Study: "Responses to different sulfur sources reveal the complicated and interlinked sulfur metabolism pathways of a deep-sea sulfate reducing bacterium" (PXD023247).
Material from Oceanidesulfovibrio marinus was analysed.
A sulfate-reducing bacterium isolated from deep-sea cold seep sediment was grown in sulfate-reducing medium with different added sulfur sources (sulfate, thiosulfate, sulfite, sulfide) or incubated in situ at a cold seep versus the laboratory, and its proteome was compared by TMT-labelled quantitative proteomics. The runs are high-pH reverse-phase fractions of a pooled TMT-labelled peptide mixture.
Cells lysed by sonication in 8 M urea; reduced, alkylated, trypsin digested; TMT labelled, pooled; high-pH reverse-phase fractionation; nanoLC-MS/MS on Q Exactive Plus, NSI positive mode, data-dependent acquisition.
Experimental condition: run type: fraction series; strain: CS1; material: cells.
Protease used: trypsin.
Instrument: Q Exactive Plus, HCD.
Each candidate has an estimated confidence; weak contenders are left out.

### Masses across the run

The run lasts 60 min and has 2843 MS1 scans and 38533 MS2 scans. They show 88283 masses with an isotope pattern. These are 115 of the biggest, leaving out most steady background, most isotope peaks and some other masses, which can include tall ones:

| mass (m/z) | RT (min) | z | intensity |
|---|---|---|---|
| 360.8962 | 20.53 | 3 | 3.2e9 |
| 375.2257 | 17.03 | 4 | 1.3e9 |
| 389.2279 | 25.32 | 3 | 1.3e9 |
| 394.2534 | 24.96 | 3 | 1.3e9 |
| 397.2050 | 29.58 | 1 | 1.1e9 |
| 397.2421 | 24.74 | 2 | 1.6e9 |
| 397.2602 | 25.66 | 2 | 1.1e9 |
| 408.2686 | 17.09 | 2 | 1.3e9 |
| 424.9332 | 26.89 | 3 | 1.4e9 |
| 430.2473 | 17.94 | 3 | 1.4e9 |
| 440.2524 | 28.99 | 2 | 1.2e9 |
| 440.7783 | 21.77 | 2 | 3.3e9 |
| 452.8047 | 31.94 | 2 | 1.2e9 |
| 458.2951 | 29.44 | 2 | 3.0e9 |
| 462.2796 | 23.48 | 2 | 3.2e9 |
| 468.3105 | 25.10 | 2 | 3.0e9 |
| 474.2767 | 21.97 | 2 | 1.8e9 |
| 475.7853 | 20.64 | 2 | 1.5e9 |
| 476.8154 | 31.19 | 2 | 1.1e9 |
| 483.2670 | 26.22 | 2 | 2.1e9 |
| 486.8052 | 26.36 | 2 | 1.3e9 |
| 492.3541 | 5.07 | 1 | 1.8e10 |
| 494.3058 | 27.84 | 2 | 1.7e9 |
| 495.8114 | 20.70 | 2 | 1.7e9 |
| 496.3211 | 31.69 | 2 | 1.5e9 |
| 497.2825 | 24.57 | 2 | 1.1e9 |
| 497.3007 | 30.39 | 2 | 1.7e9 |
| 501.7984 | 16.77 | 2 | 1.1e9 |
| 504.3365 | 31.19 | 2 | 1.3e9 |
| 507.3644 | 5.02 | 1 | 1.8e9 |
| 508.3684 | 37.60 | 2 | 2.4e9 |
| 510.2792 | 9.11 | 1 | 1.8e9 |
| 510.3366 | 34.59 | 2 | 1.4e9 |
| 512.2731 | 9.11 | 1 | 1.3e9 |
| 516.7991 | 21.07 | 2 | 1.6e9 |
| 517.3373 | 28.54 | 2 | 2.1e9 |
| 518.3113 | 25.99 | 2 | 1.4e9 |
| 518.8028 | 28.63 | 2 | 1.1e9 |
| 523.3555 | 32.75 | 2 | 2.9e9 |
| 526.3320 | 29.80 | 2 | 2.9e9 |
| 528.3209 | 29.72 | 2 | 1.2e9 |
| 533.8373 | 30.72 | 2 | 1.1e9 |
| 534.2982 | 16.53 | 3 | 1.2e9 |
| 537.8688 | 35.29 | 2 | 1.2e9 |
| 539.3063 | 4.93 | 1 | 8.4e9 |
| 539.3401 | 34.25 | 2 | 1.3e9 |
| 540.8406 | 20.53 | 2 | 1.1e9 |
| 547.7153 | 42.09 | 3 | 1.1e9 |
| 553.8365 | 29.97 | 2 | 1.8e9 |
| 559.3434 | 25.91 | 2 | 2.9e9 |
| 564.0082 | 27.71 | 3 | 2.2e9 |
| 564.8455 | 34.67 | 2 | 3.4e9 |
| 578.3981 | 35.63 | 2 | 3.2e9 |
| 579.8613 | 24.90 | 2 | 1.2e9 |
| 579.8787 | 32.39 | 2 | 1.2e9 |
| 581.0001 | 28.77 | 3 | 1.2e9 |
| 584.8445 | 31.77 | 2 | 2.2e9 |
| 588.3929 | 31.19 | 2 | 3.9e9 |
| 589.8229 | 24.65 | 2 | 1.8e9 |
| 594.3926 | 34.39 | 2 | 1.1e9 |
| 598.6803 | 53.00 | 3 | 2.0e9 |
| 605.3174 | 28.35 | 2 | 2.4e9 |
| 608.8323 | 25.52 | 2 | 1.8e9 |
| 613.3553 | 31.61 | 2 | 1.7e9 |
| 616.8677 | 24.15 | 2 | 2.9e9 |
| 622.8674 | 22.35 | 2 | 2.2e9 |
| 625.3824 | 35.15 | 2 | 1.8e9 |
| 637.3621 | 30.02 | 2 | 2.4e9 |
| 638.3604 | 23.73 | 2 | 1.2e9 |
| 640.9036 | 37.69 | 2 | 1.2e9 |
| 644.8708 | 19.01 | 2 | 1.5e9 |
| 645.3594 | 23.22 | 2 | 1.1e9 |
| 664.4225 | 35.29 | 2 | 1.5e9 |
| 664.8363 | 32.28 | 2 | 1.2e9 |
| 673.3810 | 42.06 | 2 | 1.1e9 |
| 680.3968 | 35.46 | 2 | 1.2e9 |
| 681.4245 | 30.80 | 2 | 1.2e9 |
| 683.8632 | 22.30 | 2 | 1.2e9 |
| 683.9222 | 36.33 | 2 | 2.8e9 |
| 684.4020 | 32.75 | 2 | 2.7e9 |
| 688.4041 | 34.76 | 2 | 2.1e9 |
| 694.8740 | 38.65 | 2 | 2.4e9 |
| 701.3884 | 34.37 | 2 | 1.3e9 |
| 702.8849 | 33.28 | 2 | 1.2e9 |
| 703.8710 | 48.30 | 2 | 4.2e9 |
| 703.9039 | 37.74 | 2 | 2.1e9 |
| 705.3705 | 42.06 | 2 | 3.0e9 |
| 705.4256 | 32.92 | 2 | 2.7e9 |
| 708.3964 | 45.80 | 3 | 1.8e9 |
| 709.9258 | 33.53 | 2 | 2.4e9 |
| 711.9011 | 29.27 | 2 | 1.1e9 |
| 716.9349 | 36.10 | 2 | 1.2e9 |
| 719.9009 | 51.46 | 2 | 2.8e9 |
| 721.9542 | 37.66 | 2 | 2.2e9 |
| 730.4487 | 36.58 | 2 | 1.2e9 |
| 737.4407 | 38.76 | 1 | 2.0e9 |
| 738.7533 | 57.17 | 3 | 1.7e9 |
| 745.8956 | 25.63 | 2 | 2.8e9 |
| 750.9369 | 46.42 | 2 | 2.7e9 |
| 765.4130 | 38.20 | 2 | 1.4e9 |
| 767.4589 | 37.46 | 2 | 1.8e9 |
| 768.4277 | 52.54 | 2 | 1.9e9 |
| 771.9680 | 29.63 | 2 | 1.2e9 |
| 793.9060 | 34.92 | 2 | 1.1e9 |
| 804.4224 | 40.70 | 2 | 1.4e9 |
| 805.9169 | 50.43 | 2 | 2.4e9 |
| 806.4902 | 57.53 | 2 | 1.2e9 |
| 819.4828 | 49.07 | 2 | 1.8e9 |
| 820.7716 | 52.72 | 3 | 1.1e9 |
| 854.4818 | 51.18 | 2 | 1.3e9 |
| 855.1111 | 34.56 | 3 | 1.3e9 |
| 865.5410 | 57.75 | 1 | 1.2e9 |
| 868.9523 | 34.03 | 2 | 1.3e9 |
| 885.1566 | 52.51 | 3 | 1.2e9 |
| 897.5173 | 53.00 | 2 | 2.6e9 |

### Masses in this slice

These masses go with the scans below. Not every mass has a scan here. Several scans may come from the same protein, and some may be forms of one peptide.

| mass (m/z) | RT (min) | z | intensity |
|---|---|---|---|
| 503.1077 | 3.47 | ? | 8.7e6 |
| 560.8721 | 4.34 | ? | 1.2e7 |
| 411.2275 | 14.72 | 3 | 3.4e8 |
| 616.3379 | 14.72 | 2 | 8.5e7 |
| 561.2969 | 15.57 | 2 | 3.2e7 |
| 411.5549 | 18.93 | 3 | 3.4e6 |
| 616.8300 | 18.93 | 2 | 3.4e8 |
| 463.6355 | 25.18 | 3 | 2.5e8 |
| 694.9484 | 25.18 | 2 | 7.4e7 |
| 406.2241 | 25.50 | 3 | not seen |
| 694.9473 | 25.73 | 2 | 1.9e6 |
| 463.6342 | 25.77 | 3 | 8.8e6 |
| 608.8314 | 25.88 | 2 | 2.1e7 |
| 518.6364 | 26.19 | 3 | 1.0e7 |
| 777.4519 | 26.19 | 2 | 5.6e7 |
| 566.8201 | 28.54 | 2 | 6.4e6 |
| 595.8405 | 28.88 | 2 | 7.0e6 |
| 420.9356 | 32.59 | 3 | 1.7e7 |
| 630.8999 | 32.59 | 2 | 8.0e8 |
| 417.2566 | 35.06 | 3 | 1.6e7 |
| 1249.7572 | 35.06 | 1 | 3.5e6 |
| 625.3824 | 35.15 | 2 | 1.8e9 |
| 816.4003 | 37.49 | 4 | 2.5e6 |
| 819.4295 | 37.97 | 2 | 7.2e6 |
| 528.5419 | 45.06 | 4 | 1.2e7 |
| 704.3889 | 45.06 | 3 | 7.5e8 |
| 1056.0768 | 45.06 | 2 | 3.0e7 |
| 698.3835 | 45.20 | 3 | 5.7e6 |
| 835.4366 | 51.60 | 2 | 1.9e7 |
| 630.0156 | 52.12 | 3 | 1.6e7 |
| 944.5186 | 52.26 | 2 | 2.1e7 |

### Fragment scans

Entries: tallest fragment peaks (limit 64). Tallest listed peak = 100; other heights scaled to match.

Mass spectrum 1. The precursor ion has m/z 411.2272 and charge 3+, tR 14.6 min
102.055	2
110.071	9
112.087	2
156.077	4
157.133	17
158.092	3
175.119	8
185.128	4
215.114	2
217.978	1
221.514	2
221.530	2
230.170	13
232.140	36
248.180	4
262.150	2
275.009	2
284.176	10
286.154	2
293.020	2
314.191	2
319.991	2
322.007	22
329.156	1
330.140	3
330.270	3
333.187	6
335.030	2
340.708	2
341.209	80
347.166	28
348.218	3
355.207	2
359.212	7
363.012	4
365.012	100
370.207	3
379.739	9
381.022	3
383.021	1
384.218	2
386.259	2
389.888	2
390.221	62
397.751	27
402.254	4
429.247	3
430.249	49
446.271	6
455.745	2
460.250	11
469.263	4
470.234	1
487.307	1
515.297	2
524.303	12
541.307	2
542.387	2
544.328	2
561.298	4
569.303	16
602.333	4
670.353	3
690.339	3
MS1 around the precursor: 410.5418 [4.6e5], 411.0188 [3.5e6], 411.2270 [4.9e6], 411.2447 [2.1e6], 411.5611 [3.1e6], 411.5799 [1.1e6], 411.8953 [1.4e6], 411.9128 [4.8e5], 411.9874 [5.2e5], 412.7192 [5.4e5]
Peak annotations:
- y1, 175.119
- y2, 232.140
- b1, 359.212
- b2, 430.249
- y1-NH3, 158.092
- y2-NH3, 215.114
- y3-NH3, 329.156
- y5-NH3, 541.307
- a2, 402.254
- imm(E), 102.055
- imm(R-NH3), 112.087
- cleaved tag, 230.170
Best candidate: [+229.1629]-EAPM[+15.9949]VINGR (prob. 95%)
Source protein: Pyruvate:ferredoxin oxidoreductase (nifJ, A0ABX6NC80)

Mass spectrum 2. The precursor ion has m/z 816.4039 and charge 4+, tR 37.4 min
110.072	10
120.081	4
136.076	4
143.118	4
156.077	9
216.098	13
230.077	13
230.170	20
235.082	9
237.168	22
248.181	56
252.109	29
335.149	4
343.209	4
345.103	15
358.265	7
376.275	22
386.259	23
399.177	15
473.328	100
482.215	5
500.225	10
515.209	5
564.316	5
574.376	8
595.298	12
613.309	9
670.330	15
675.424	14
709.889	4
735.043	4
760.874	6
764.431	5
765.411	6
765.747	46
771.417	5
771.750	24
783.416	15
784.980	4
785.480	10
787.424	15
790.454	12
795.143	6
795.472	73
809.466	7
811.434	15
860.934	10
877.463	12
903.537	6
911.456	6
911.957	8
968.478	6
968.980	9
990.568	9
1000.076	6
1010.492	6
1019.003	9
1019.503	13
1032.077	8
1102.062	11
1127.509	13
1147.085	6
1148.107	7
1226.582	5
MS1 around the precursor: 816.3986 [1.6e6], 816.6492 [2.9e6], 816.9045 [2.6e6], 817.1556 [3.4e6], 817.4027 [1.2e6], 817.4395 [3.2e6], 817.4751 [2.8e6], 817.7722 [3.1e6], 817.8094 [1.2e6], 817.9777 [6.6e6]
Peak annotations:
- y1, 376.275
- y2, 473.328
- y2^2, 237.168
- y3, 574.376
- y4, 675.424
- y5, 790.454
- y6, 903.537
- y7, 990.568
- y8^2, 564.316
- y11^2, 760.874
- y13^2, 860.934
- y14^2, 911.456
- y15^2, 968.478
- y16^2, 1019.003
- b2, 252.109
- b3, 399.177
- b4, 500.225
- b5, 613.309
- b6, 670.330
- b7, 783.416
- b10, 1127.509
- b11, 1226.582
- y1-H2O, 358.265
- y16-NH3^2, 1010.492
- b2-NH3, 235.082
- b4-H2O, 482.215
- b5-H2O, 595.298
- b7-H2O, 765.411
- int. TN, 216.098
- int. ND, 230.077
- int. NDD, 345.103
- imm(H), 110.072
- imm(F), 120.081
- imm(Y), 136.076
- cleaved tag, 230.170
- y14^2+i, 911.957
- y15^2+i, 968.980
- y16^2+i, 1019.503
Best candidate: NHFTIGINDDVTNTSLDYDHSLDTTPK[+229.1629] (prob. 90%)
Source protein: Pyruvate:ferredoxin oxidoreductase (nifJ, A0ABX6NC80)

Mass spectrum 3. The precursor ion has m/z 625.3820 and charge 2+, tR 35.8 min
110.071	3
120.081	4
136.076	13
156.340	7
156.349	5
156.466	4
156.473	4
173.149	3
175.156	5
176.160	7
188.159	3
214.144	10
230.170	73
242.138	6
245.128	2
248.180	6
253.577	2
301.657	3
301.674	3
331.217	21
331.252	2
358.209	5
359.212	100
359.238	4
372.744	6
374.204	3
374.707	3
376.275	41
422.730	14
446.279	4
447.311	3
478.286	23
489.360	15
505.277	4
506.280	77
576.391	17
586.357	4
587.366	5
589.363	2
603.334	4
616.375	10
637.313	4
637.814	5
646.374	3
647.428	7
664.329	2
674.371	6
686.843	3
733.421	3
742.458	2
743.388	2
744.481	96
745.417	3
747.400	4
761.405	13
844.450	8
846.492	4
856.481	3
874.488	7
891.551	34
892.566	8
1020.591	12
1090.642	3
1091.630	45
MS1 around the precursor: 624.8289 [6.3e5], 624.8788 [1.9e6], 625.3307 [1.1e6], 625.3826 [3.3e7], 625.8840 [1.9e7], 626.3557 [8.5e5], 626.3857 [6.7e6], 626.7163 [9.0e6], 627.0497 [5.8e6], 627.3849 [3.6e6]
Peak annotations:
- y1, 376.275
- y2, 489.360
- y3, 576.391
- y4, 647.428
- y5, 744.481
- y5^2, 372.744
- y6, 891.551
- y6^2, 446.279
- b1, 359.212
- b2, 506.280
- b3, 603.334
- b4, 674.371
- b5, 761.405
- b6, 874.488
- b5-H2O, 743.388
- b6-H2O, 856.481
- a1, 331.217
- a2, 478.286
- a4, 646.374
- a6, 846.492
- precursor-H2O^2, 616.375
- int. FP, 245.128
- imm(F), 120.081
- cleaved tag, 230.170
Best candidate: [+229.1629]-EFPASLK[+229.1629] (prob. 99%)
Source protein: Pyruvate:ferredoxin oxidoreductase (nifJ, A0ABX6NC80)

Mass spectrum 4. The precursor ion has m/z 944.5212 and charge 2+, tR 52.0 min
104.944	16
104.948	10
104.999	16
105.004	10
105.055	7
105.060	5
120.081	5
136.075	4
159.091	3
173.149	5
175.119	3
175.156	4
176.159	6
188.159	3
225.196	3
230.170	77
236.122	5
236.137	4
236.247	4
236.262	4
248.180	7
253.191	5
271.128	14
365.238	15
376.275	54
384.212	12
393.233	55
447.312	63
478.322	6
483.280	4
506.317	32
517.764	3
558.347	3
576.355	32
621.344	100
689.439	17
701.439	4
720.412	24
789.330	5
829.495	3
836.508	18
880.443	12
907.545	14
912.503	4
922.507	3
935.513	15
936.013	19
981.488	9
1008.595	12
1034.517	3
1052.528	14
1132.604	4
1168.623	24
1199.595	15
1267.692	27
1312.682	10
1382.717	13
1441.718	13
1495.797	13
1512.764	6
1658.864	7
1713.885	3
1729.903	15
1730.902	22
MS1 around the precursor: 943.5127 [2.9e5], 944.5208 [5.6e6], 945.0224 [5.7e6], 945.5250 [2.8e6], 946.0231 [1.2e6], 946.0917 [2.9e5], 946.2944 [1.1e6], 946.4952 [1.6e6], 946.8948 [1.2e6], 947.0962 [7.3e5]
Peak annotations:
- y1, 376.275
- y2, 447.312
- y3, 576.355
- y4, 689.439
- y5, 836.508
- y6, 907.545
- y7, 1008.595
- y8, 1168.623
- y9, 1267.692
- y10, 1382.717
- y11, 1495.797
- b1, 393.233
- b2, 506.317
- b3, 621.344
- b4, 720.412
- b5, 880.443
- b6, 981.488
- b7, 1052.528
- b8, 1199.595
- b9, 1312.682
- b10, 1441.718
- b11, 1512.764
- y3-H2O, 558.347
- b7-H2O, 1034.517
- a1, 365.238
- a2, 478.322
- precursor-H2O^2, 935.513
- precursor-NH3^2, 936.013
- imm(F), 120.081
- imm(Y), 136.075
- cleaved tag, 230.170
Best candidate: [+229.1629]-YLDVC[+57.0215]TAFLEAK[+229.1629] (prob. 99%)
Source protein: Pyruvate:ferredoxin oxidoreductase (nifJ, A0ABX6NC80)

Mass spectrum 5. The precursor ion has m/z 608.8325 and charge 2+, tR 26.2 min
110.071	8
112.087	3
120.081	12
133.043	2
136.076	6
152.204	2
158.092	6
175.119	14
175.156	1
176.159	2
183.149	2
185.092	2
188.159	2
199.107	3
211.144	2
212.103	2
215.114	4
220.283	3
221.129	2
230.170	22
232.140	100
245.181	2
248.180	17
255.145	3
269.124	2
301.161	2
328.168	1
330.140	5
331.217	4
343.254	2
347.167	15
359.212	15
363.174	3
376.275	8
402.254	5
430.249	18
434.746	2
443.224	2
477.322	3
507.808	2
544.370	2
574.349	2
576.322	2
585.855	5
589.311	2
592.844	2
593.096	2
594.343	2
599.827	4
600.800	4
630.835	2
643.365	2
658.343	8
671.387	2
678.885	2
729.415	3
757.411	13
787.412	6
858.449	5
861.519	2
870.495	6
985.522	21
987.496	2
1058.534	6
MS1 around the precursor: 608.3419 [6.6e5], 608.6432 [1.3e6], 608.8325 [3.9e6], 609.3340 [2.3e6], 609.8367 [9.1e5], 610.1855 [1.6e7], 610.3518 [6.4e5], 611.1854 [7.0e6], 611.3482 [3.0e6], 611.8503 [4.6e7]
Compared with scan 1, this peptide measures about 15.01 Da lighter. Recurring here: that scan's b1, b2, y1 and y2.
Peak annotations:
- y1, 175.119
- y2, 232.140
- y3, 347.167
- y7, 787.412
- y8, 858.449
- b1, 359.212
- b2, 430.249
- b4, 658.343
- b5, 757.411
- b6, 870.495
- b7, 985.522
- y1-NH3, 158.092
- y2-NH3, 215.114
- y3-NH3, 330.140
- y4-NH3, 443.224
- a1, 331.217
- a2, 402.254
- a5, 729.415
- precursor-H2O^2, 599.827
- int. PMV, 328.168
- imm(R-NH3), 112.087
- cleaved tag, 230.170
Best candidate: [+229.1629]-EAPMVIN[+0.9840]GR (prob. 99%)
Source protein: Pyruvate:ferredoxin oxidoreductase (nifJ, A0ABX6NC80)

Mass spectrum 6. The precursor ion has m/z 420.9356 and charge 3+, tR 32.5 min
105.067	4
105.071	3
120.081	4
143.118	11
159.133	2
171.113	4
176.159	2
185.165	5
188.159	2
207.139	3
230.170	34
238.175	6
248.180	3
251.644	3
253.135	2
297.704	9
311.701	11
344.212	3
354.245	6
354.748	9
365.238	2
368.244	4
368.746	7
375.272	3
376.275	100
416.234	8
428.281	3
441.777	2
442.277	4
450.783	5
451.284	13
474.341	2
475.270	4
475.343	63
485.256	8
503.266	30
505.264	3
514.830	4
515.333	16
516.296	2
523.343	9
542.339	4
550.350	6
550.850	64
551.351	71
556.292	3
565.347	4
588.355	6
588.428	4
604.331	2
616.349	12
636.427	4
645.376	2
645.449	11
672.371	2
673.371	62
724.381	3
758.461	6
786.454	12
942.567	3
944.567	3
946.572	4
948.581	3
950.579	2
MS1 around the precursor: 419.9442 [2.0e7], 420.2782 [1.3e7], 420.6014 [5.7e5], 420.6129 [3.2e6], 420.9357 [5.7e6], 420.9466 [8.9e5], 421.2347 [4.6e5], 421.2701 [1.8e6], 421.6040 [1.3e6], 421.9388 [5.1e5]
Peak annotations:
- y1, 376.275
- y2, 475.343
- y2^2, 238.175
- y3, 588.428
- y4, 645.449
- b2, 416.234
- b3, 503.266
- b4, 616.349
- b5, 673.371
- b6, 786.454
- b3-H2O, 485.256
- a3, 475.270
- a4, 588.355
- a5, 645.376
- a6, 758.461
- int. LG-CO, 143.118
- int. LG, 171.113
- cleaved tag, 230.170
Best candidate: [+229.1629]-GESLGLVK[+229.1629] (prob. 99%)
Source protein: Pyruvate:ferredoxin oxidoreductase (nifJ, A0ABX6NC80)

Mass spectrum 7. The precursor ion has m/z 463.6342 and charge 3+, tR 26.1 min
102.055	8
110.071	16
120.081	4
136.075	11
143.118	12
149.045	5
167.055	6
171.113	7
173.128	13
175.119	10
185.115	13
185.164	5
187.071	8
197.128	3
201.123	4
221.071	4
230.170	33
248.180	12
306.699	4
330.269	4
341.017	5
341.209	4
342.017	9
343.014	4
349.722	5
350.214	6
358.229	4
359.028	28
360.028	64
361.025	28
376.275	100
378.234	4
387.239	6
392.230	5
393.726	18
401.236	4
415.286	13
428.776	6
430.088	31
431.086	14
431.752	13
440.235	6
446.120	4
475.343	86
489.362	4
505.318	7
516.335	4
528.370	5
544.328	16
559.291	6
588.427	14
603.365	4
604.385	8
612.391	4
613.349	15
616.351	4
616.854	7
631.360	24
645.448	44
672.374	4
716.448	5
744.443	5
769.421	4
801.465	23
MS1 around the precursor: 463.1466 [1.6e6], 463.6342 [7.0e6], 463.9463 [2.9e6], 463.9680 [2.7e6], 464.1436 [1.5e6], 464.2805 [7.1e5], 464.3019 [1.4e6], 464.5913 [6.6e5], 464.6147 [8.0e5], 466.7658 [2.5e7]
Compared with scan 6, the neutral mass is about 128.10 Da heavier. Shared peaks include that scan's y1, y2, y3 and y4. Shifted by that mass: that scan's b2 to 544.328 (b3 here), b3 to 631.360 (b4 here), b4 to 744.443 (b5 here), b5 to 801.465 (b6 here).
Peak annotations:
- y1, 376.275
- y2, 475.343
- y3, 588.427
- y4, 645.448
- b2, 415.286
- b3, 544.328
- b4, 631.360
- b5, 744.443
- b6, 801.465
- b6^2, 401.236
- b4-H2O, 613.349
- b6-H2O^2, 392.230
- a1, 330.269
- a3, 516.335
- a4, 603.365
- a5, 716.448
- int. LG-CO, 143.118
- int. LG, 171.113
- int. SL-CO, 173.128
- int. GE, 187.071
- int. SL, 201.123
- imm(E), 102.055
- cleaved tag, 230.170
Best candidate: K[+229.1629]GESLGLVK[+229.1629] (prob. 95%)
Source protein: Pyruvate:ferredoxin oxidoreductase (nifJ, A0ABX6NC80)

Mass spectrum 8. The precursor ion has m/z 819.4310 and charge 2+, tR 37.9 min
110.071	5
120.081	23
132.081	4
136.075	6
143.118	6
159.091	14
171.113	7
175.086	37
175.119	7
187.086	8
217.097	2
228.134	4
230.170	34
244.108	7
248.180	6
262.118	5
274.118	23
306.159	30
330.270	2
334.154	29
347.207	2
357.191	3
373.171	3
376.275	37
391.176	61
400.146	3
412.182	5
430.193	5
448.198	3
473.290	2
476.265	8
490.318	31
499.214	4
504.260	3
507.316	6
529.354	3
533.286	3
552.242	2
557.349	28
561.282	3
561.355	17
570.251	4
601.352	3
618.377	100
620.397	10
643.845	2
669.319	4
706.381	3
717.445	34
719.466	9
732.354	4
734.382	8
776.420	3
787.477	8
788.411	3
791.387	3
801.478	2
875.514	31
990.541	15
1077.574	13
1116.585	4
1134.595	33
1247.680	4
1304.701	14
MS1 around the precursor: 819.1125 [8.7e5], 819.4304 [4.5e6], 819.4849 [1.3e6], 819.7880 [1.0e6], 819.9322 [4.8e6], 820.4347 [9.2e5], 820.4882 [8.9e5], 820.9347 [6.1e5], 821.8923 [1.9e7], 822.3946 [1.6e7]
Peak annotations:
- y1, 376.275
- y2, 490.318
- y3, 561.355
- y4, 618.377
- y5, 717.445
- y7, 875.514
- y8, 990.541
- y9, 1077.574
- y10, 1134.595
- y11, 1247.680
- y12, 1304.701
- b2, 334.154
- b3, 391.176
- b4, 504.260
- b5, 561.282
- y2-NH3, 473.290
- y4-NH3, 601.352
- y10-H2O, 1116.585
- y12-H2O^2, 643.845
- a2, 306.159
- a4, 476.265
- a5, 533.286
- int. GL-CO, 143.118
- int. GL, 171.113
- int. GLG, 228.134
- int. WG, 244.108
- int. WGL, 357.191
- int. LGSD, 373.171
- imm(F), 120.081
- imm(W), 159.091
- cleaved tag, 230.170
Best candidate: FWGLGSDGTVGANK[+229.1629] (prob. 99%)
Source protein: Pyruvate:ferredoxin oxidoreductase (nifJ, A0ABX6NC80)

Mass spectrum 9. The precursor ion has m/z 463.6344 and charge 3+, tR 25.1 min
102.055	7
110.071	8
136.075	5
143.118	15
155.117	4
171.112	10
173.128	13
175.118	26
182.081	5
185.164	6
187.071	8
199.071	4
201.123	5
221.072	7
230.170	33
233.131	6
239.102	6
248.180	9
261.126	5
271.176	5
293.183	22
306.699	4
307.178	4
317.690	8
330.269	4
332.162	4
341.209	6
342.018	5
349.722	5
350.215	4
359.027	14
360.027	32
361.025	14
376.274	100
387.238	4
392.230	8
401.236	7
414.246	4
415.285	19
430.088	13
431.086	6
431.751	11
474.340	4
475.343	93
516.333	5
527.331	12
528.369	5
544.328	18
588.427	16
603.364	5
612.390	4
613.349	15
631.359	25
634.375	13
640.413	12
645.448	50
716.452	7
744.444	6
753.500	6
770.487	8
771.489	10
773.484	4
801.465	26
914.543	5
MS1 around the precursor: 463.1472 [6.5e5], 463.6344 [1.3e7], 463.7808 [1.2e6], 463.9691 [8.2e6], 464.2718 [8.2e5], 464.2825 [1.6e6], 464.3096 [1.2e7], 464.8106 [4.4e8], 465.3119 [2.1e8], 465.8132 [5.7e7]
The same precursor as scan 7. Recurring here: that scan's b4, b5, b6, b6^2, y1, y2, y3 and y4.
Peak annotations:
- y1, 376.274
- y2, 475.343
- y3, 588.427
- y4, 645.448
- b2, 415.285
- b3, 544.328
- b4, 631.359
- b5, 744.444
- b6, 801.465
- b6^2, 401.236
- b7, 914.543
- b4-H2O, 613.349
- b4-H2O^2, 307.178
- b6-H2O^2, 392.230
- a1, 330.269
- a3, 516.333
- a4, 603.364
- a5, 716.452
- int. LG-CO, 143.118
- int. LG, 171.112
- int. SL-CO, 173.128
- int. GE, 187.071
- int. SL, 201.123
- imm(E), 102.055
- cleaved tag, 230.170
Best candidate: K[+229.1629]GESLGLVK[+229.1629] (prob. 90%)
Source protein: Pyruvate:ferredoxin oxidoreductase (nifJ, A0ABX6NC80)

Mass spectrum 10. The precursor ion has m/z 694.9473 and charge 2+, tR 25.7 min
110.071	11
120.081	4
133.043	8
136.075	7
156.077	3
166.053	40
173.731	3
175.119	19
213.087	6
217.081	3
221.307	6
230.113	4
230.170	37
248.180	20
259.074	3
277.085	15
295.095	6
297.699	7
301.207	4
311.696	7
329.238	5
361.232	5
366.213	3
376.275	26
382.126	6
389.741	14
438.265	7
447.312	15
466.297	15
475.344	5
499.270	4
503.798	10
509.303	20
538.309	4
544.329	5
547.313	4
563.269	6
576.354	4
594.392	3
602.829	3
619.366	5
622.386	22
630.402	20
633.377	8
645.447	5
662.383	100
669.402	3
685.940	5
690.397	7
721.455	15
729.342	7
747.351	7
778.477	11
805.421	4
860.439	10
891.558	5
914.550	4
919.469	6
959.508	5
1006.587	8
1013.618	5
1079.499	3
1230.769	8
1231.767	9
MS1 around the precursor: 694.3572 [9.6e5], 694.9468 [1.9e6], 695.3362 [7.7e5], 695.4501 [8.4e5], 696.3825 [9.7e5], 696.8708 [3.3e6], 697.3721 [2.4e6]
Peak annotations:
- y1, 376.275
- y2, 475.344
- y4, 645.447
- b3, 544.329
- b7, 914.550
- b8, 1013.618
- precursor-H2O^2, 685.940
- cleaved tag, 230.170
Best candidate: K[+229.1629]GESLGLVK[+229.1629] (prob. 50%); alternatively [+229.1629]-KGESLGLVK[+229.1629] (prob. 5%)
Source protein: Pyruvate:ferredoxin oxidoreductase (nifJ, A0ABX6NC80), if the peptide is right

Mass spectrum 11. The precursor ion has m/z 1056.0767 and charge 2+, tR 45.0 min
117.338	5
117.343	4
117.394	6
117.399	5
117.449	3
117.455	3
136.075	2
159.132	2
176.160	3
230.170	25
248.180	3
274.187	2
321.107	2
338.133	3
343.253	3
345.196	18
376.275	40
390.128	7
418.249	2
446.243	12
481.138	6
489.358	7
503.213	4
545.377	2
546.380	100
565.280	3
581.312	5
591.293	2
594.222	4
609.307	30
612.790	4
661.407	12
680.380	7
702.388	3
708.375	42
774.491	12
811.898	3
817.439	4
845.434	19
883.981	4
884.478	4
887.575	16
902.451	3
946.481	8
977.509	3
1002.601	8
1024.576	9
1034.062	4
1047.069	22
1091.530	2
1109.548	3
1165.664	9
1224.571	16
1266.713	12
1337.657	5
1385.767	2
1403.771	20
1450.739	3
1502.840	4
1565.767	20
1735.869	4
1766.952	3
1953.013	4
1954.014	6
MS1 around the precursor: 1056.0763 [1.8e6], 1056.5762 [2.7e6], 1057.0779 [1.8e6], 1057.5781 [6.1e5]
Peak annotations:
- y1, 376.275
- y2, 489.358
- y3, 546.380
- y4, 661.407
- y5, 774.491
- y6, 887.575
- y7, 1002.601
- y8, 1165.664
- y9, 1266.713
- y10, 1403.771
- y10^2, 702.388
- y11, 1502.840
- y13, 1766.952
- y13^2, 883.981
- b1, 345.196
- b2, 446.243
- b3, 609.307
- b4, 708.375
- b5, 845.434
- b6, 946.481
- b7, 1109.548
- b8, 1224.571
- b8^2, 612.790
- b9, 1337.657
- b10, 1450.739
- b11, 1565.767
- b12^2, 811.898
- b13, 1735.869
- y10-H2O, 1385.767
- b3-H2O, 591.293
- b7-H2O, 1091.530
- a2, 418.249
- a3, 581.312
- a4, 680.380
- a5, 817.439
- precursor-H2O^2, 1047.069
- imm(Y), 136.075
- cleaved tag, 230.170
- y13^2+i, 884.478
Best candidate: [+229.1629]-DTYVHTYDILDGIK[+229.1629] (prob. 99%)
Source protein: Pyruvate:ferredoxin oxidoreductase (nifJ, A0ABX6NC80)

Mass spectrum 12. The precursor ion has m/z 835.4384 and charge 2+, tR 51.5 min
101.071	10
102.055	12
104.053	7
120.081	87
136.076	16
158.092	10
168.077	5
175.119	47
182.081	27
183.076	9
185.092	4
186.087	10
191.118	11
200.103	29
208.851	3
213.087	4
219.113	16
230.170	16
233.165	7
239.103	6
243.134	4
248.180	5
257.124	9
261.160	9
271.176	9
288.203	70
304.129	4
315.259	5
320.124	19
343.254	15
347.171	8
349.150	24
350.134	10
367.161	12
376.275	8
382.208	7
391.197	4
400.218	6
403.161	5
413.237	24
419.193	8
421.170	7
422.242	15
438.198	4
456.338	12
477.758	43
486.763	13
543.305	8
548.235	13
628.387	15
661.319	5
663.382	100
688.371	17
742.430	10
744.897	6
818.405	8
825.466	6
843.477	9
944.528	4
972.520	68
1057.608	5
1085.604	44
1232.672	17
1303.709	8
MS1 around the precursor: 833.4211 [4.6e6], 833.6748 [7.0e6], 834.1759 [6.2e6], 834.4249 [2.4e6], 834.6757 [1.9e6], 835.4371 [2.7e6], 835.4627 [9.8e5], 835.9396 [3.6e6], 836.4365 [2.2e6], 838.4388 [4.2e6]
Peak annotations:
- y1, 182.081
- y2, 239.103
- y3, 367.161
- y4, 438.198
- b1, 343.254
- b2, 456.338
- b4, 628.387
- b5, 742.430
- b6, 843.477
- b7, 972.520
- b8, 1085.604
- b9, 1232.672
- b10, 1303.709
- y3-H2O, 349.150
- y3-NH3, 350.134
- y4-NH3, 421.170
- b6-H2O, 825.466
- a1, 315.259
- a7, 944.528
- a8, 1057.608
- int. AQG, 257.124
- int. FAQ, 347.171
- imm(Q), 101.071
- imm(E), 102.055
- imm(F), 120.081
- imm(Y), 136.076
- cleaved tag, 230.170
Best candidate: [+229.1629]-IIGDNTELFAQGY (prob. 99%)
Source protein: Pyruvate:ferredoxin oxidoreductase (nifJ, A0ABX6NC80)

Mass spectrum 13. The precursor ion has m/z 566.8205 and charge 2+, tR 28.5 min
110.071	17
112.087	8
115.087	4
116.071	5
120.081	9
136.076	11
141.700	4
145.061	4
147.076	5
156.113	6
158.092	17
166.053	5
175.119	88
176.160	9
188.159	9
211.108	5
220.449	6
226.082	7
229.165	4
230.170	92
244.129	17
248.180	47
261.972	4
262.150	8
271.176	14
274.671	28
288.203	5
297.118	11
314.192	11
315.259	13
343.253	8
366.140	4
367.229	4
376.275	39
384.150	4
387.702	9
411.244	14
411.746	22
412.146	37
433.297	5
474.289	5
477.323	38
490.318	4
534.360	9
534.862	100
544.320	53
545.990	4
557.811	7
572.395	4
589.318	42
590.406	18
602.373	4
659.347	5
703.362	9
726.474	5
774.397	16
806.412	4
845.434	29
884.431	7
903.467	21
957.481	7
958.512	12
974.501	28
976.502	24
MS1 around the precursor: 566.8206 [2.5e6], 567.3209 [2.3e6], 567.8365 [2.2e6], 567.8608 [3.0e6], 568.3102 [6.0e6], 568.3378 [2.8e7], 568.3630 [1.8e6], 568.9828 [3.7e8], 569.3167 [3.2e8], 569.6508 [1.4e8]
Peak annotations:
- y1, 175.119
- y2, 288.203
- y5, 544.320
- y6, 659.347
- y7, 806.412
- b2, 474.289
- b3, 589.318
- b4, 703.362
- b5, 774.397
- b6, 845.434
- b7, 958.512
- y1-NH3, 158.092
- y2-NH3, 271.176
- precursor-H2O^2, 557.811
- imm(R-NH3), 112.087
- imm(F), 120.081
- cleaved tag, 230.170
Best candidate: [+229.1629]-PFDNAALR (prob. 99%)
Source protein: Pyruvate:ferredoxin oxidoreductase (nifJ, A0ABX6NC80)

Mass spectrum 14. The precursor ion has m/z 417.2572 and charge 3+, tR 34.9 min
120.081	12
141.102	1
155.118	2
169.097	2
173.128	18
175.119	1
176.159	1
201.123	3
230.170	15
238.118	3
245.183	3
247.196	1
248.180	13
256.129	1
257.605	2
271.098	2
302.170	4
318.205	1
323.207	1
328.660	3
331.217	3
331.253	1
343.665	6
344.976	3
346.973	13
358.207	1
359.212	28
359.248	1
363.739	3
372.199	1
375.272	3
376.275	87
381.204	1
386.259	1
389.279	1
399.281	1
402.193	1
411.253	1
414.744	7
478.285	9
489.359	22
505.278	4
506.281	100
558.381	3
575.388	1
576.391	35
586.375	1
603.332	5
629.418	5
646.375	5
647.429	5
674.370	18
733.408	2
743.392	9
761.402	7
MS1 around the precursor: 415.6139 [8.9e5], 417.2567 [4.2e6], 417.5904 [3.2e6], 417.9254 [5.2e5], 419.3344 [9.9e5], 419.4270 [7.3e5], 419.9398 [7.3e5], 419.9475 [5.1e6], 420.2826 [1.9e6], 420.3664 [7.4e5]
Same neutral mass as scan 3, in a different charge state. Recurring here: that scan's b2, b3, b4, b5, y1, y2, y3 and y4.
Peak annotations:
- y1, 376.275
- y2, 489.359
- y2^2, 245.183
- y3, 576.391
- y4, 647.429
- b1, 359.212
- b2, 506.281
- b3, 603.332
- b4, 674.370
- b5, 761.402
- y1-NH3, 359.248
- y3-H2O, 558.381
- y4-H2O, 629.418
- y5-H2O^2, 363.739
- b5-H2O, 743.392
- a1, 331.217
- a2, 478.285
- a4, 646.375
- a5, 733.408
- precursor-H2O^3, 411.253
- int. PA-CO, 141.102
- int. PA, 169.097
- int. SL-CO, 173.128
- int. SL, 201.123
- int. PAS-H2O, 238.118
- int. PAS, 256.129
- imm(F), 120.081
- cleaved tag, 230.170
Best candidate: [+229.1629]-EFPASLK[+229.1629] (prob. 99%)
Source protein: Pyruvate:ferredoxin oxidoreductase (nifJ, A0ABX6NC80)

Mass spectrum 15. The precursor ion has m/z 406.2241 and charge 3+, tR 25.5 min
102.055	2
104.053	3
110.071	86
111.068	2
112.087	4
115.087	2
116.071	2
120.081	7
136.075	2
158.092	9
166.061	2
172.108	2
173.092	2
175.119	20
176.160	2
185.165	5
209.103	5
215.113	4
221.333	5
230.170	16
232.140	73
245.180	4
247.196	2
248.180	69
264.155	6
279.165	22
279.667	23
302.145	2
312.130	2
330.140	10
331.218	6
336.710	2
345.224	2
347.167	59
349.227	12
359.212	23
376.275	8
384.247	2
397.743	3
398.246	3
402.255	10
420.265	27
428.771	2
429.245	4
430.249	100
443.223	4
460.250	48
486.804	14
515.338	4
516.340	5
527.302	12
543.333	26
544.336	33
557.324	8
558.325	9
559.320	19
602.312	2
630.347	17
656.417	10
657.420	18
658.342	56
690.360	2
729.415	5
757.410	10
The same neutral mass as scan 5, in a different charge state. Recurring here: scan 5's b1, b2, b4, b5, y1, y2 and y3.
Peak annotations:
- y1, 175.119
- y2, 232.140
- y3, 347.167
- y4, 460.250
- y5, 559.320
- y6, 690.360
- b1, 359.212
- b2, 430.249
- b3, 527.302
- b4, 658.342
- b5, 757.410
- y1-NH3, 158.092
- y2-NH3, 215.113
- y3-NH3, 330.140
- y4-NH3, 443.223
- a1, 331.218
- a2, 402.255
- a4, 630.347
- a5, 729.415
- imm(E), 102.055
- imm(M), 104.053
- imm(R-NH3), 112.087
- cleaved tag, 230.170
Best candidate: [+229.1629]-EAPMVIN[+0.9840]GR (prob. 99%)
Source protein: Pyruvate:ferredoxin oxidoreductase (nifJ, A0ABX6NC80)

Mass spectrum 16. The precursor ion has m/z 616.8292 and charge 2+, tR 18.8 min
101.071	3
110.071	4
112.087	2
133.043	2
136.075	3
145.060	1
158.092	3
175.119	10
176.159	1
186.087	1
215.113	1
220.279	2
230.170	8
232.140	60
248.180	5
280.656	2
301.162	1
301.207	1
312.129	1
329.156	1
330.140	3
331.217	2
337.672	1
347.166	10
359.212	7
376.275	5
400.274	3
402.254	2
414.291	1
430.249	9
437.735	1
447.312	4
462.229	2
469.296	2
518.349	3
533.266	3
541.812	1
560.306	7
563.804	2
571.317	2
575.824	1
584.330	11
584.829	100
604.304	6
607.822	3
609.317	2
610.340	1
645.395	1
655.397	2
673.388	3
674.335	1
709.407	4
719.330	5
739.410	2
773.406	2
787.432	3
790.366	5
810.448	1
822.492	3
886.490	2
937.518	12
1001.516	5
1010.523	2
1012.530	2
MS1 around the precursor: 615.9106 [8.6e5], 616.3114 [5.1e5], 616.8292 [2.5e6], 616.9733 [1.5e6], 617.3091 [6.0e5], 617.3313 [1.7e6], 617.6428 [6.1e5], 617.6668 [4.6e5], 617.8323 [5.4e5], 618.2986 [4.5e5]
Against scan 1, this peptide measures about 0.98 Da heavier. Shared peaks include that scan's b1, b2, y1 and y2.
Peak annotations:
- y1, 175.119
- y2, 232.140
- y3, 347.166
- b1, 359.212
- b2, 430.249
- b4, 674.335
- b5, 773.406
- b6, 886.490
- b7, 1001.516
- y1-NH3, 158.092
- y2-NH3, 215.113
- y3-H2O, 329.156
- y3-NH3, 330.140
- y7-CH4SO, 739.410
- y8-CH4SO, 810.448
- b4-CH4SO, 610.340
- b5-CH4SO, 709.407
- b6-CH4SO, 822.492
- b7-CH4SO, 937.518
- a1, 331.217
- a2, 402.254
- precursor-CH4SO^2, 584.829
- precursor-H2O^2, 607.822
- imm(R-NH3), 112.087
- cleaved tag, 230.170
Best candidate: [+229.1629]-EAPM[+15.9949]VIN[+0.9840]GR (prob. 99%)
Source protein: Pyruvate:ferredoxin oxidoreductase (nifJ, A0ABX6NC80)

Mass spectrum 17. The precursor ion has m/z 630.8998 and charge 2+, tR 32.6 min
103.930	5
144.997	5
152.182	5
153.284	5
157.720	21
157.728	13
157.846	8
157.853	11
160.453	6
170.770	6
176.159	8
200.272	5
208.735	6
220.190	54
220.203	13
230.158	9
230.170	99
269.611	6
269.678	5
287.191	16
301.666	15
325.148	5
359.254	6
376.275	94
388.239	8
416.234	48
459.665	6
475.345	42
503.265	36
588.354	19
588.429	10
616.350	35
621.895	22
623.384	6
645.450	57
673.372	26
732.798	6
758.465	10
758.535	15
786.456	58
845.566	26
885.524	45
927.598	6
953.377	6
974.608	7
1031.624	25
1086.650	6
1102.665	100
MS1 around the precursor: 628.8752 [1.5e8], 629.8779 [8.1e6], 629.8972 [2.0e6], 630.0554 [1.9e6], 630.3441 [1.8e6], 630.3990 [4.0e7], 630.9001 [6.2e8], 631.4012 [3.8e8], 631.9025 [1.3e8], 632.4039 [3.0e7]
The same neutral mass as scan 6, at another charge and at about the same time. The peaks in common include scan 6's b3, b4, b5, b6, y1, y2, y3 and y4.
Peak annotations:
- y1, 376.275
- y2, 475.345
- y3, 588.429
- y4, 645.450
- y5, 758.535
- y6, 845.566
- y7, 974.608
- b1, 287.191
- b2, 416.234
- b3, 503.265
- b4, 616.350
- b5, 673.372
- b6, 786.456
- b7, 885.524
- a2, 388.239
- a4, 588.354
- a6, 758.465
- precursor-H2O^2, 621.895
- cleaved tag, 230.170
Best candidate: [+229.1629]-GESLGLVK[+229.1629] (prob. 99%)
Source protein: Pyruvate:ferredoxin oxidoreductase (nifJ, A0ABX6NC80)

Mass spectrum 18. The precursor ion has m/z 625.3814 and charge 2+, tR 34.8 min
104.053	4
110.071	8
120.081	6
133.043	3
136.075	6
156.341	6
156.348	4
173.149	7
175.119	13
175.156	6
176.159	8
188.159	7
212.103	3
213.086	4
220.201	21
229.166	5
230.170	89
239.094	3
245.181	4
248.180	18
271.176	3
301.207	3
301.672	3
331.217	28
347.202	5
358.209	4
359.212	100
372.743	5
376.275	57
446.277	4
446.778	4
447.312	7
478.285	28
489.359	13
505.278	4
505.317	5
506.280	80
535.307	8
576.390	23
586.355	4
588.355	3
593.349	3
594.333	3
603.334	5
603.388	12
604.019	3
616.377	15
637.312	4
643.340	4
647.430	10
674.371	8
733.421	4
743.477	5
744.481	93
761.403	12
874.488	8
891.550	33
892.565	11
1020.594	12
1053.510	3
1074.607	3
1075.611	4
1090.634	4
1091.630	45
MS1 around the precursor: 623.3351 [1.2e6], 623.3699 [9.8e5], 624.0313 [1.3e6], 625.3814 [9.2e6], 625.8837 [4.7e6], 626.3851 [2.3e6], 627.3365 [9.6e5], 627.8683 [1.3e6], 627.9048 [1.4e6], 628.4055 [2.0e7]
Same precursor as scan 3. The peaks in common include scan 3's y1, y2, y3, y4, y5, y5^2, y6 and y6^2.
Peak annotations:
- y1, 376.275
- y2, 489.359
- y3, 576.390
- y4, 647.430
- y5, 744.481
- y5^2, 372.743
- y6, 891.550
- y6^2, 446.277
- b1, 359.212
- b2, 506.280
- b3, 603.334
- b4, 674.371
- b5, 761.403
- b6, 874.488
- a1, 331.217
- a2, 478.285
- precursor-H2O^2, 616.377
- imm(F), 120.081
- cleaved tag, 230.170
- y6^2+i, 446.778
Best candidate: [+229.1629]-EFPASLK[+229.1629] (prob. 99%)
Source protein: Pyruvate:ferredoxin oxidoreductase (nifJ, A0ABX6NC80)

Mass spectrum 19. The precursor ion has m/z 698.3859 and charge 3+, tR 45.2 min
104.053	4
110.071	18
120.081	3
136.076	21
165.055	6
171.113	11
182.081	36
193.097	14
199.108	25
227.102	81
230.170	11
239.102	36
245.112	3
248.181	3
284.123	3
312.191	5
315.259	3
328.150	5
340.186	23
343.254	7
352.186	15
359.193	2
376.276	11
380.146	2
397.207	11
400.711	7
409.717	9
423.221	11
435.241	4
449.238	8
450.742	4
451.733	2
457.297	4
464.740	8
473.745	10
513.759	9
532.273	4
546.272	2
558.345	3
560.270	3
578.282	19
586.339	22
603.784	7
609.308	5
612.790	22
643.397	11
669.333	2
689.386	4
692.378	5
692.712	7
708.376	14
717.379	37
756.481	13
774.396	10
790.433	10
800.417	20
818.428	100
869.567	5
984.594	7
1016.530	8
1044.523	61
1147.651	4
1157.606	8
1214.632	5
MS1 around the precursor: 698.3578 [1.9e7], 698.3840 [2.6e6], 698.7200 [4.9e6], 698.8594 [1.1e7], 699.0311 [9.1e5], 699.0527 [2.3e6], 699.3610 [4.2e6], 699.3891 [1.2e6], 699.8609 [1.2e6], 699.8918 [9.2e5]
Compared with scan 11, this peptide measures about 18.00 Da lighter. Shared peaks include scan 11's b3, b4, b8^2 and y1. Moved by the same mass: that scan's y4 to 643.397, y5 to 756.481, y6 to 869.567, y7 to 984.594, y8 to 1147.651.
Peak annotations:
- y1, 376.276
- y4, 643.397
- y5, 756.481
- y6, 869.567
- y7, 984.594
- y8, 1147.651
- b3, 609.308
- b4, 708.376
- b5^2, 423.221
- b6^2, 473.745
- b8^2, 612.790
- b9^2, 669.333
- b6-H2O^2, 464.740
- b7-H2O^2, 546.272
- b8-H2O^2, 603.784
- precursor-H2O^3, 692.378
- precursor-NH3^3, 692.712
- int. TYD, 380.146
- imm(H), 110.071
- imm(Y), 136.076
- cleaved tag, 230.170
Best candidate: [+229.1629]-DTYVHTYDILD[-18.0106]GIK[+229.1629] (prob. 85%)
Source protein: Pyruvate:ferredoxin oxidoreductase (nifJ, A0ABX6NC80)

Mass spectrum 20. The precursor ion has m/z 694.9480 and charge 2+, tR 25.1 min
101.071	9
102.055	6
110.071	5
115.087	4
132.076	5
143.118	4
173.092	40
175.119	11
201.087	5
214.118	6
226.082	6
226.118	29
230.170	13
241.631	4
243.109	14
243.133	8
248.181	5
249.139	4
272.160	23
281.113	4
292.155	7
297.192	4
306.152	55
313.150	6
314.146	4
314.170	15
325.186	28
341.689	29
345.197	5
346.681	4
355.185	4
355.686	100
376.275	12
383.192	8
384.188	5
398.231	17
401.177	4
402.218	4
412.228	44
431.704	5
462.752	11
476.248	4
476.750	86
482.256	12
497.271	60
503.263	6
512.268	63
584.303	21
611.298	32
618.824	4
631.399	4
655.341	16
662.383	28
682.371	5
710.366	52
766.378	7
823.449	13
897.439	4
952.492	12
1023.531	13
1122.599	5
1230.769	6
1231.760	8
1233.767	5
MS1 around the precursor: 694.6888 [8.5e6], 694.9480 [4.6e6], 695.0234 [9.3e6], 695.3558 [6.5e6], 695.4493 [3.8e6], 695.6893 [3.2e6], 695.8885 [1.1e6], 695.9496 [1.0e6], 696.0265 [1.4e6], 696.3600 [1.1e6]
Peak annotations: none made
Best candidate: no peptide assigned

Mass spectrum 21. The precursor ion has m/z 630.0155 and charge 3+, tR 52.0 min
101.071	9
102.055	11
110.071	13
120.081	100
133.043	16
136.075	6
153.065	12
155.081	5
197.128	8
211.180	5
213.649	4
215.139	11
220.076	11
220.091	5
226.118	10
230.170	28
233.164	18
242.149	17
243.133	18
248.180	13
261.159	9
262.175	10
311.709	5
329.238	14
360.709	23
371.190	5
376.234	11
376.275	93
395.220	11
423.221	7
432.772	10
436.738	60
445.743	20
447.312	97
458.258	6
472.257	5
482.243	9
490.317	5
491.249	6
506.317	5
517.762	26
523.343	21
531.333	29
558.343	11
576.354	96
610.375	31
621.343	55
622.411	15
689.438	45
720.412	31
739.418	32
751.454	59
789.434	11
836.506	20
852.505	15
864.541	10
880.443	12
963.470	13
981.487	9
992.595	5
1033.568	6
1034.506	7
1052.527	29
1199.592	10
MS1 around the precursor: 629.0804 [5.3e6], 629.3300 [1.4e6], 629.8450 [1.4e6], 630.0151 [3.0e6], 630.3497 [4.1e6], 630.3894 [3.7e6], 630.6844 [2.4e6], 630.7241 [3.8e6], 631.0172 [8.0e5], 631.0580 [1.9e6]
The same neutral mass as scan 4, at another charge and at about the same time. The peaks in common include scan 4's b6, b7, b8, y1, y2, y3, y4 and y5.
Peak annotations:
- y1, 376.275
- y2, 447.312
- y3, 576.354
- y4, 689.438
- y5, 836.506
- b2, 506.317
- b3, 621.343
- b4, 720.412
- b5, 880.443
- b6, 981.487
- b7, 1052.527
- b8, 1199.592
- y3-H2O, 558.343
- b6-H2O, 963.470
- b7-H2O, 1034.506
- int. LE-CO, 215.139
- int. FL-CO, 233.164
- int. LE, 243.133
- int. FL, 261.159
- imm(E), 102.055
- imm(F), 120.081
- imm(C(cam)), 133.043
- imm(Y), 136.075
- cleaved tag, 230.170
Best candidate: [+229.1629]-YLDVC[+57.0215]TAFLEAK[+229.1629] (prob. 99%)
Source protein: Pyruvate:ferredoxin oxidoreductase (nifJ, A0ABX6NC80)

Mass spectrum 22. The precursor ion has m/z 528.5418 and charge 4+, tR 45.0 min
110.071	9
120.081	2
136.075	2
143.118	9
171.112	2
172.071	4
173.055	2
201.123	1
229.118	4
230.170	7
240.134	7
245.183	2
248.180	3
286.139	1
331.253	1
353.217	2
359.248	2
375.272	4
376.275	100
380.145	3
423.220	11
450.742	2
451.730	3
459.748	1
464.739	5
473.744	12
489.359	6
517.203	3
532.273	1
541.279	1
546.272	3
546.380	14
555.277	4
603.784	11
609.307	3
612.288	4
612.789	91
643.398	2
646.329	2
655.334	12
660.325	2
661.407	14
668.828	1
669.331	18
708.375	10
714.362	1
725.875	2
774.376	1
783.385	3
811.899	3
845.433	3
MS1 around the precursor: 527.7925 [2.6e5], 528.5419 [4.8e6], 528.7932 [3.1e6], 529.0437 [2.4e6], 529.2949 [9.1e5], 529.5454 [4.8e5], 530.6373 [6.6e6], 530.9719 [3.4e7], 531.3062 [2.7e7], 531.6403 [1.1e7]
Same neutral mass as scan 11, at another charge and at about the same time. The peaks in common include scan 11's b4, b5, b8^2, b12^2, y1, y2, y3 and y4.
Peak annotations:
- y1, 376.275
- y2, 489.359
- y2^2, 245.183
- y3, 546.380
- y4, 661.407
- b3, 609.307
- b4, 708.375
- b5, 845.433
- b5^2, 423.220
- b6^2, 473.744
- b7^2, 555.277
- b8^2, 612.789
- b9^2, 669.331
- b10^2, 725.875
- b11^2, 783.385
- b12^2, 811.899
- y1-NH3, 359.248
- y4-H2O, 643.398
- b6-H2O^2, 464.739
- b7-H2O^2, 546.272
- b8-H2O^2, 603.784
- b9-H2O^2, 660.325
- b11-H2O^2, 774.376
- int. GI-CO, 143.118
- int. GI, 171.112
- int. DG, 173.055
- int. DI-CO, 201.123
- int. DI, 229.118
- int. LDG, 286.139
- int. TYD, 380.145
- int. HTYD, 517.203
- imm(H), 110.071
- imm(Y), 136.075
- cleaved tag, 230.170
Best candidate: [+229.1629]-DTYVHTYDILDGIK[+229.1629] (prob. 99%)
Source protein: Pyruvate:ferredoxin oxidoreductase (nifJ, A0ABX6NC80)

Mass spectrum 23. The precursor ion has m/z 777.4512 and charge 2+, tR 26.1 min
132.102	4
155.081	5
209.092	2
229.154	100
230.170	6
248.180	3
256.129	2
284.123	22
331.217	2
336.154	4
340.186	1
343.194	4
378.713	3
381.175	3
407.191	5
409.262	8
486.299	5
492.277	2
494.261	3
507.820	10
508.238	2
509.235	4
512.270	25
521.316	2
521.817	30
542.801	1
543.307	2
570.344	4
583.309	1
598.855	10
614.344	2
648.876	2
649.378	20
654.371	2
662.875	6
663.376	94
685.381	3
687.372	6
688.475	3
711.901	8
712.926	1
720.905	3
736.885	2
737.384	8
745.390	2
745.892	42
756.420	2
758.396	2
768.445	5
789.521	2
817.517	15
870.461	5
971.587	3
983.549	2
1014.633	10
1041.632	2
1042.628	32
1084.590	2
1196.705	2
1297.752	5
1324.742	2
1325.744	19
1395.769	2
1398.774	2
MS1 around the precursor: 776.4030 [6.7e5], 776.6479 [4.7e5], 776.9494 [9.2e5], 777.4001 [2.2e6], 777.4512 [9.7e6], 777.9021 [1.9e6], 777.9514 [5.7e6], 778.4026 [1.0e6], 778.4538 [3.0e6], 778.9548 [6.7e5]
Peak annotations:
- y1, 132.102
- y2, 229.154
- y5, 512.270
- y6, 583.309
- y8, 737.384
- b1, 331.217
- b2, 688.475
- b3, 817.517
- b5, 971.587
- b5^2, 486.299
- b6, 1042.628
- b6^2, 521.817
- b7^2, 570.344
- b8, 1196.705
- b8^2, 598.855
- b9, 1325.744
- b9^2, 663.376
- b10^2, 711.901
- y3-H2O, 340.186
- y5-H2O, 494.261
- b9-H2O^2, 654.371
- a3, 789.521
- a6, 1014.633
- a9, 1297.752
- precursor-H2O^2, 768.445
- int. PG, 155.081
- int. EPG, 284.123
- int. PGEP, 381.175
- int. PGAPGE, 509.235
- cleaved tag, 230.170
Best candidate: [+229.1629]-TK[+229.1629]EPGAPGEPL (prob. 99%)
Source protein: Pyruvate:ferredoxin oxidoreductase (nifJ, A0ABX6NC80)

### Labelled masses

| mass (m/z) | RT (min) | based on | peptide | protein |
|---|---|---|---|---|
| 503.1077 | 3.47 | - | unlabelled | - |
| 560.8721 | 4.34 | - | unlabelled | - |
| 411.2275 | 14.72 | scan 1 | [+229.1629]-EAPM[+15.9949]VINGR | nifJ |
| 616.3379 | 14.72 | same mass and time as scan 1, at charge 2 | [+229.1629]-EAPM[+15.9949]VINGR | nifJ |
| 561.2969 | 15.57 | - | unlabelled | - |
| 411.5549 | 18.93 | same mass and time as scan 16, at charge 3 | [+229.1629]-EAPM[+15.9949]VIN[+0.9840]GR | nifJ |
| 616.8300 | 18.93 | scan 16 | [+229.1629]-EAPM[+15.9949]VIN[+0.9840]GR | nifJ |
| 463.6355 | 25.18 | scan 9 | K[+229.1629]GESLGLVK[+229.1629] | nifJ |
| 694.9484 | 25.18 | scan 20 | unlabelled | - |
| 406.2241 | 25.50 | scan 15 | [+229.1629]-EAPMVIN[+0.9840]GR | nifJ |
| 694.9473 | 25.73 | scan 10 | K[+229.1629]GESLGLVK[+229.1629] (only a guess) | nifJ, if the peptide is right |
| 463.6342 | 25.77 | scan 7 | K[+229.1629]GESLGLVK[+229.1629] | nifJ |
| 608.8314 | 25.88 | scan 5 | [+229.1629]-EAPMVIN[+0.9840]GR | nifJ |
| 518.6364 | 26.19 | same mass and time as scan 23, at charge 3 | [+229.1629]-TK[+229.1629]EPGAPGEPL | nifJ |
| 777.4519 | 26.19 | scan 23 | [+229.1629]-TK[+229.1629]EPGAPGEPL | nifJ |
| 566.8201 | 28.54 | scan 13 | [+229.1629]-PFDNAALR | nifJ |
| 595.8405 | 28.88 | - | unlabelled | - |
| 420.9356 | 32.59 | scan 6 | [+229.1629]-GESLGLVK[+229.1629] | nifJ |
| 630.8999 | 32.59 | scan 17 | [+229.1629]-GESLGLVK[+229.1629] | nifJ |
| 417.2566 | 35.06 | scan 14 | [+229.1629]-EFPASLK[+229.1629] | nifJ |
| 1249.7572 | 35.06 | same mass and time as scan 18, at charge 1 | [+229.1629]-EFPASLK[+229.1629] | nifJ |
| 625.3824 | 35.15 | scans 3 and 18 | [+229.1629]-EFPASLK[+229.1629] | nifJ |
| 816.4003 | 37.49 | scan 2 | NHFTIGINDDVTNTSLDYDHSLDTTPK[+229.1629] | nifJ |
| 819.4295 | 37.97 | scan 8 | FWGLGSDGTVGANK[+229.1629] | nifJ |
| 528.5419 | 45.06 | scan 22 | [+229.1629]-DTYVHTYDILDGIK[+229.1629] | nifJ |
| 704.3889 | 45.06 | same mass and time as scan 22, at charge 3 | [+229.1629]-DTYVHTYDILDGIK[+229.1629] | nifJ |
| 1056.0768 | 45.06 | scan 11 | [+229.1629]-DTYVHTYDILDGIK[+229.1629] | nifJ |
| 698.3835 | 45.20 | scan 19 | [+229.1629]-DTYVHTYDILD[-18.0106]GIK[+229.1629] | nifJ |
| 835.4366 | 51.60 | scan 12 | [+229.1629]-IIGDNTELFAQGY | nifJ |
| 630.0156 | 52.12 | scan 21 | [+229.1629]-YLDVC[+57.0215]TAFLEAK[+229.1629] | nifJ |
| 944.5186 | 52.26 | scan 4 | [+229.1629]-YLDVC[+57.0215]TAFLEAK[+229.1629] | nifJ |

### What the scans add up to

- Scans 1, 2, 3, 4, 5, 6, 7, 8, 9, 11, 12, 13, 14, 15, 16, 17, 18, 19, 21, 22 and 23: 11 peptides of Pyruvate:ferredoxin oxidoreductase (nifJ, A0ABX6NC80). These scans cover residues 293-301, 307-314, 330-361, 387-413, 420-433, 438-450, 490-503 and 522-528 of its 1219 residues. Scan 10 may belong here too.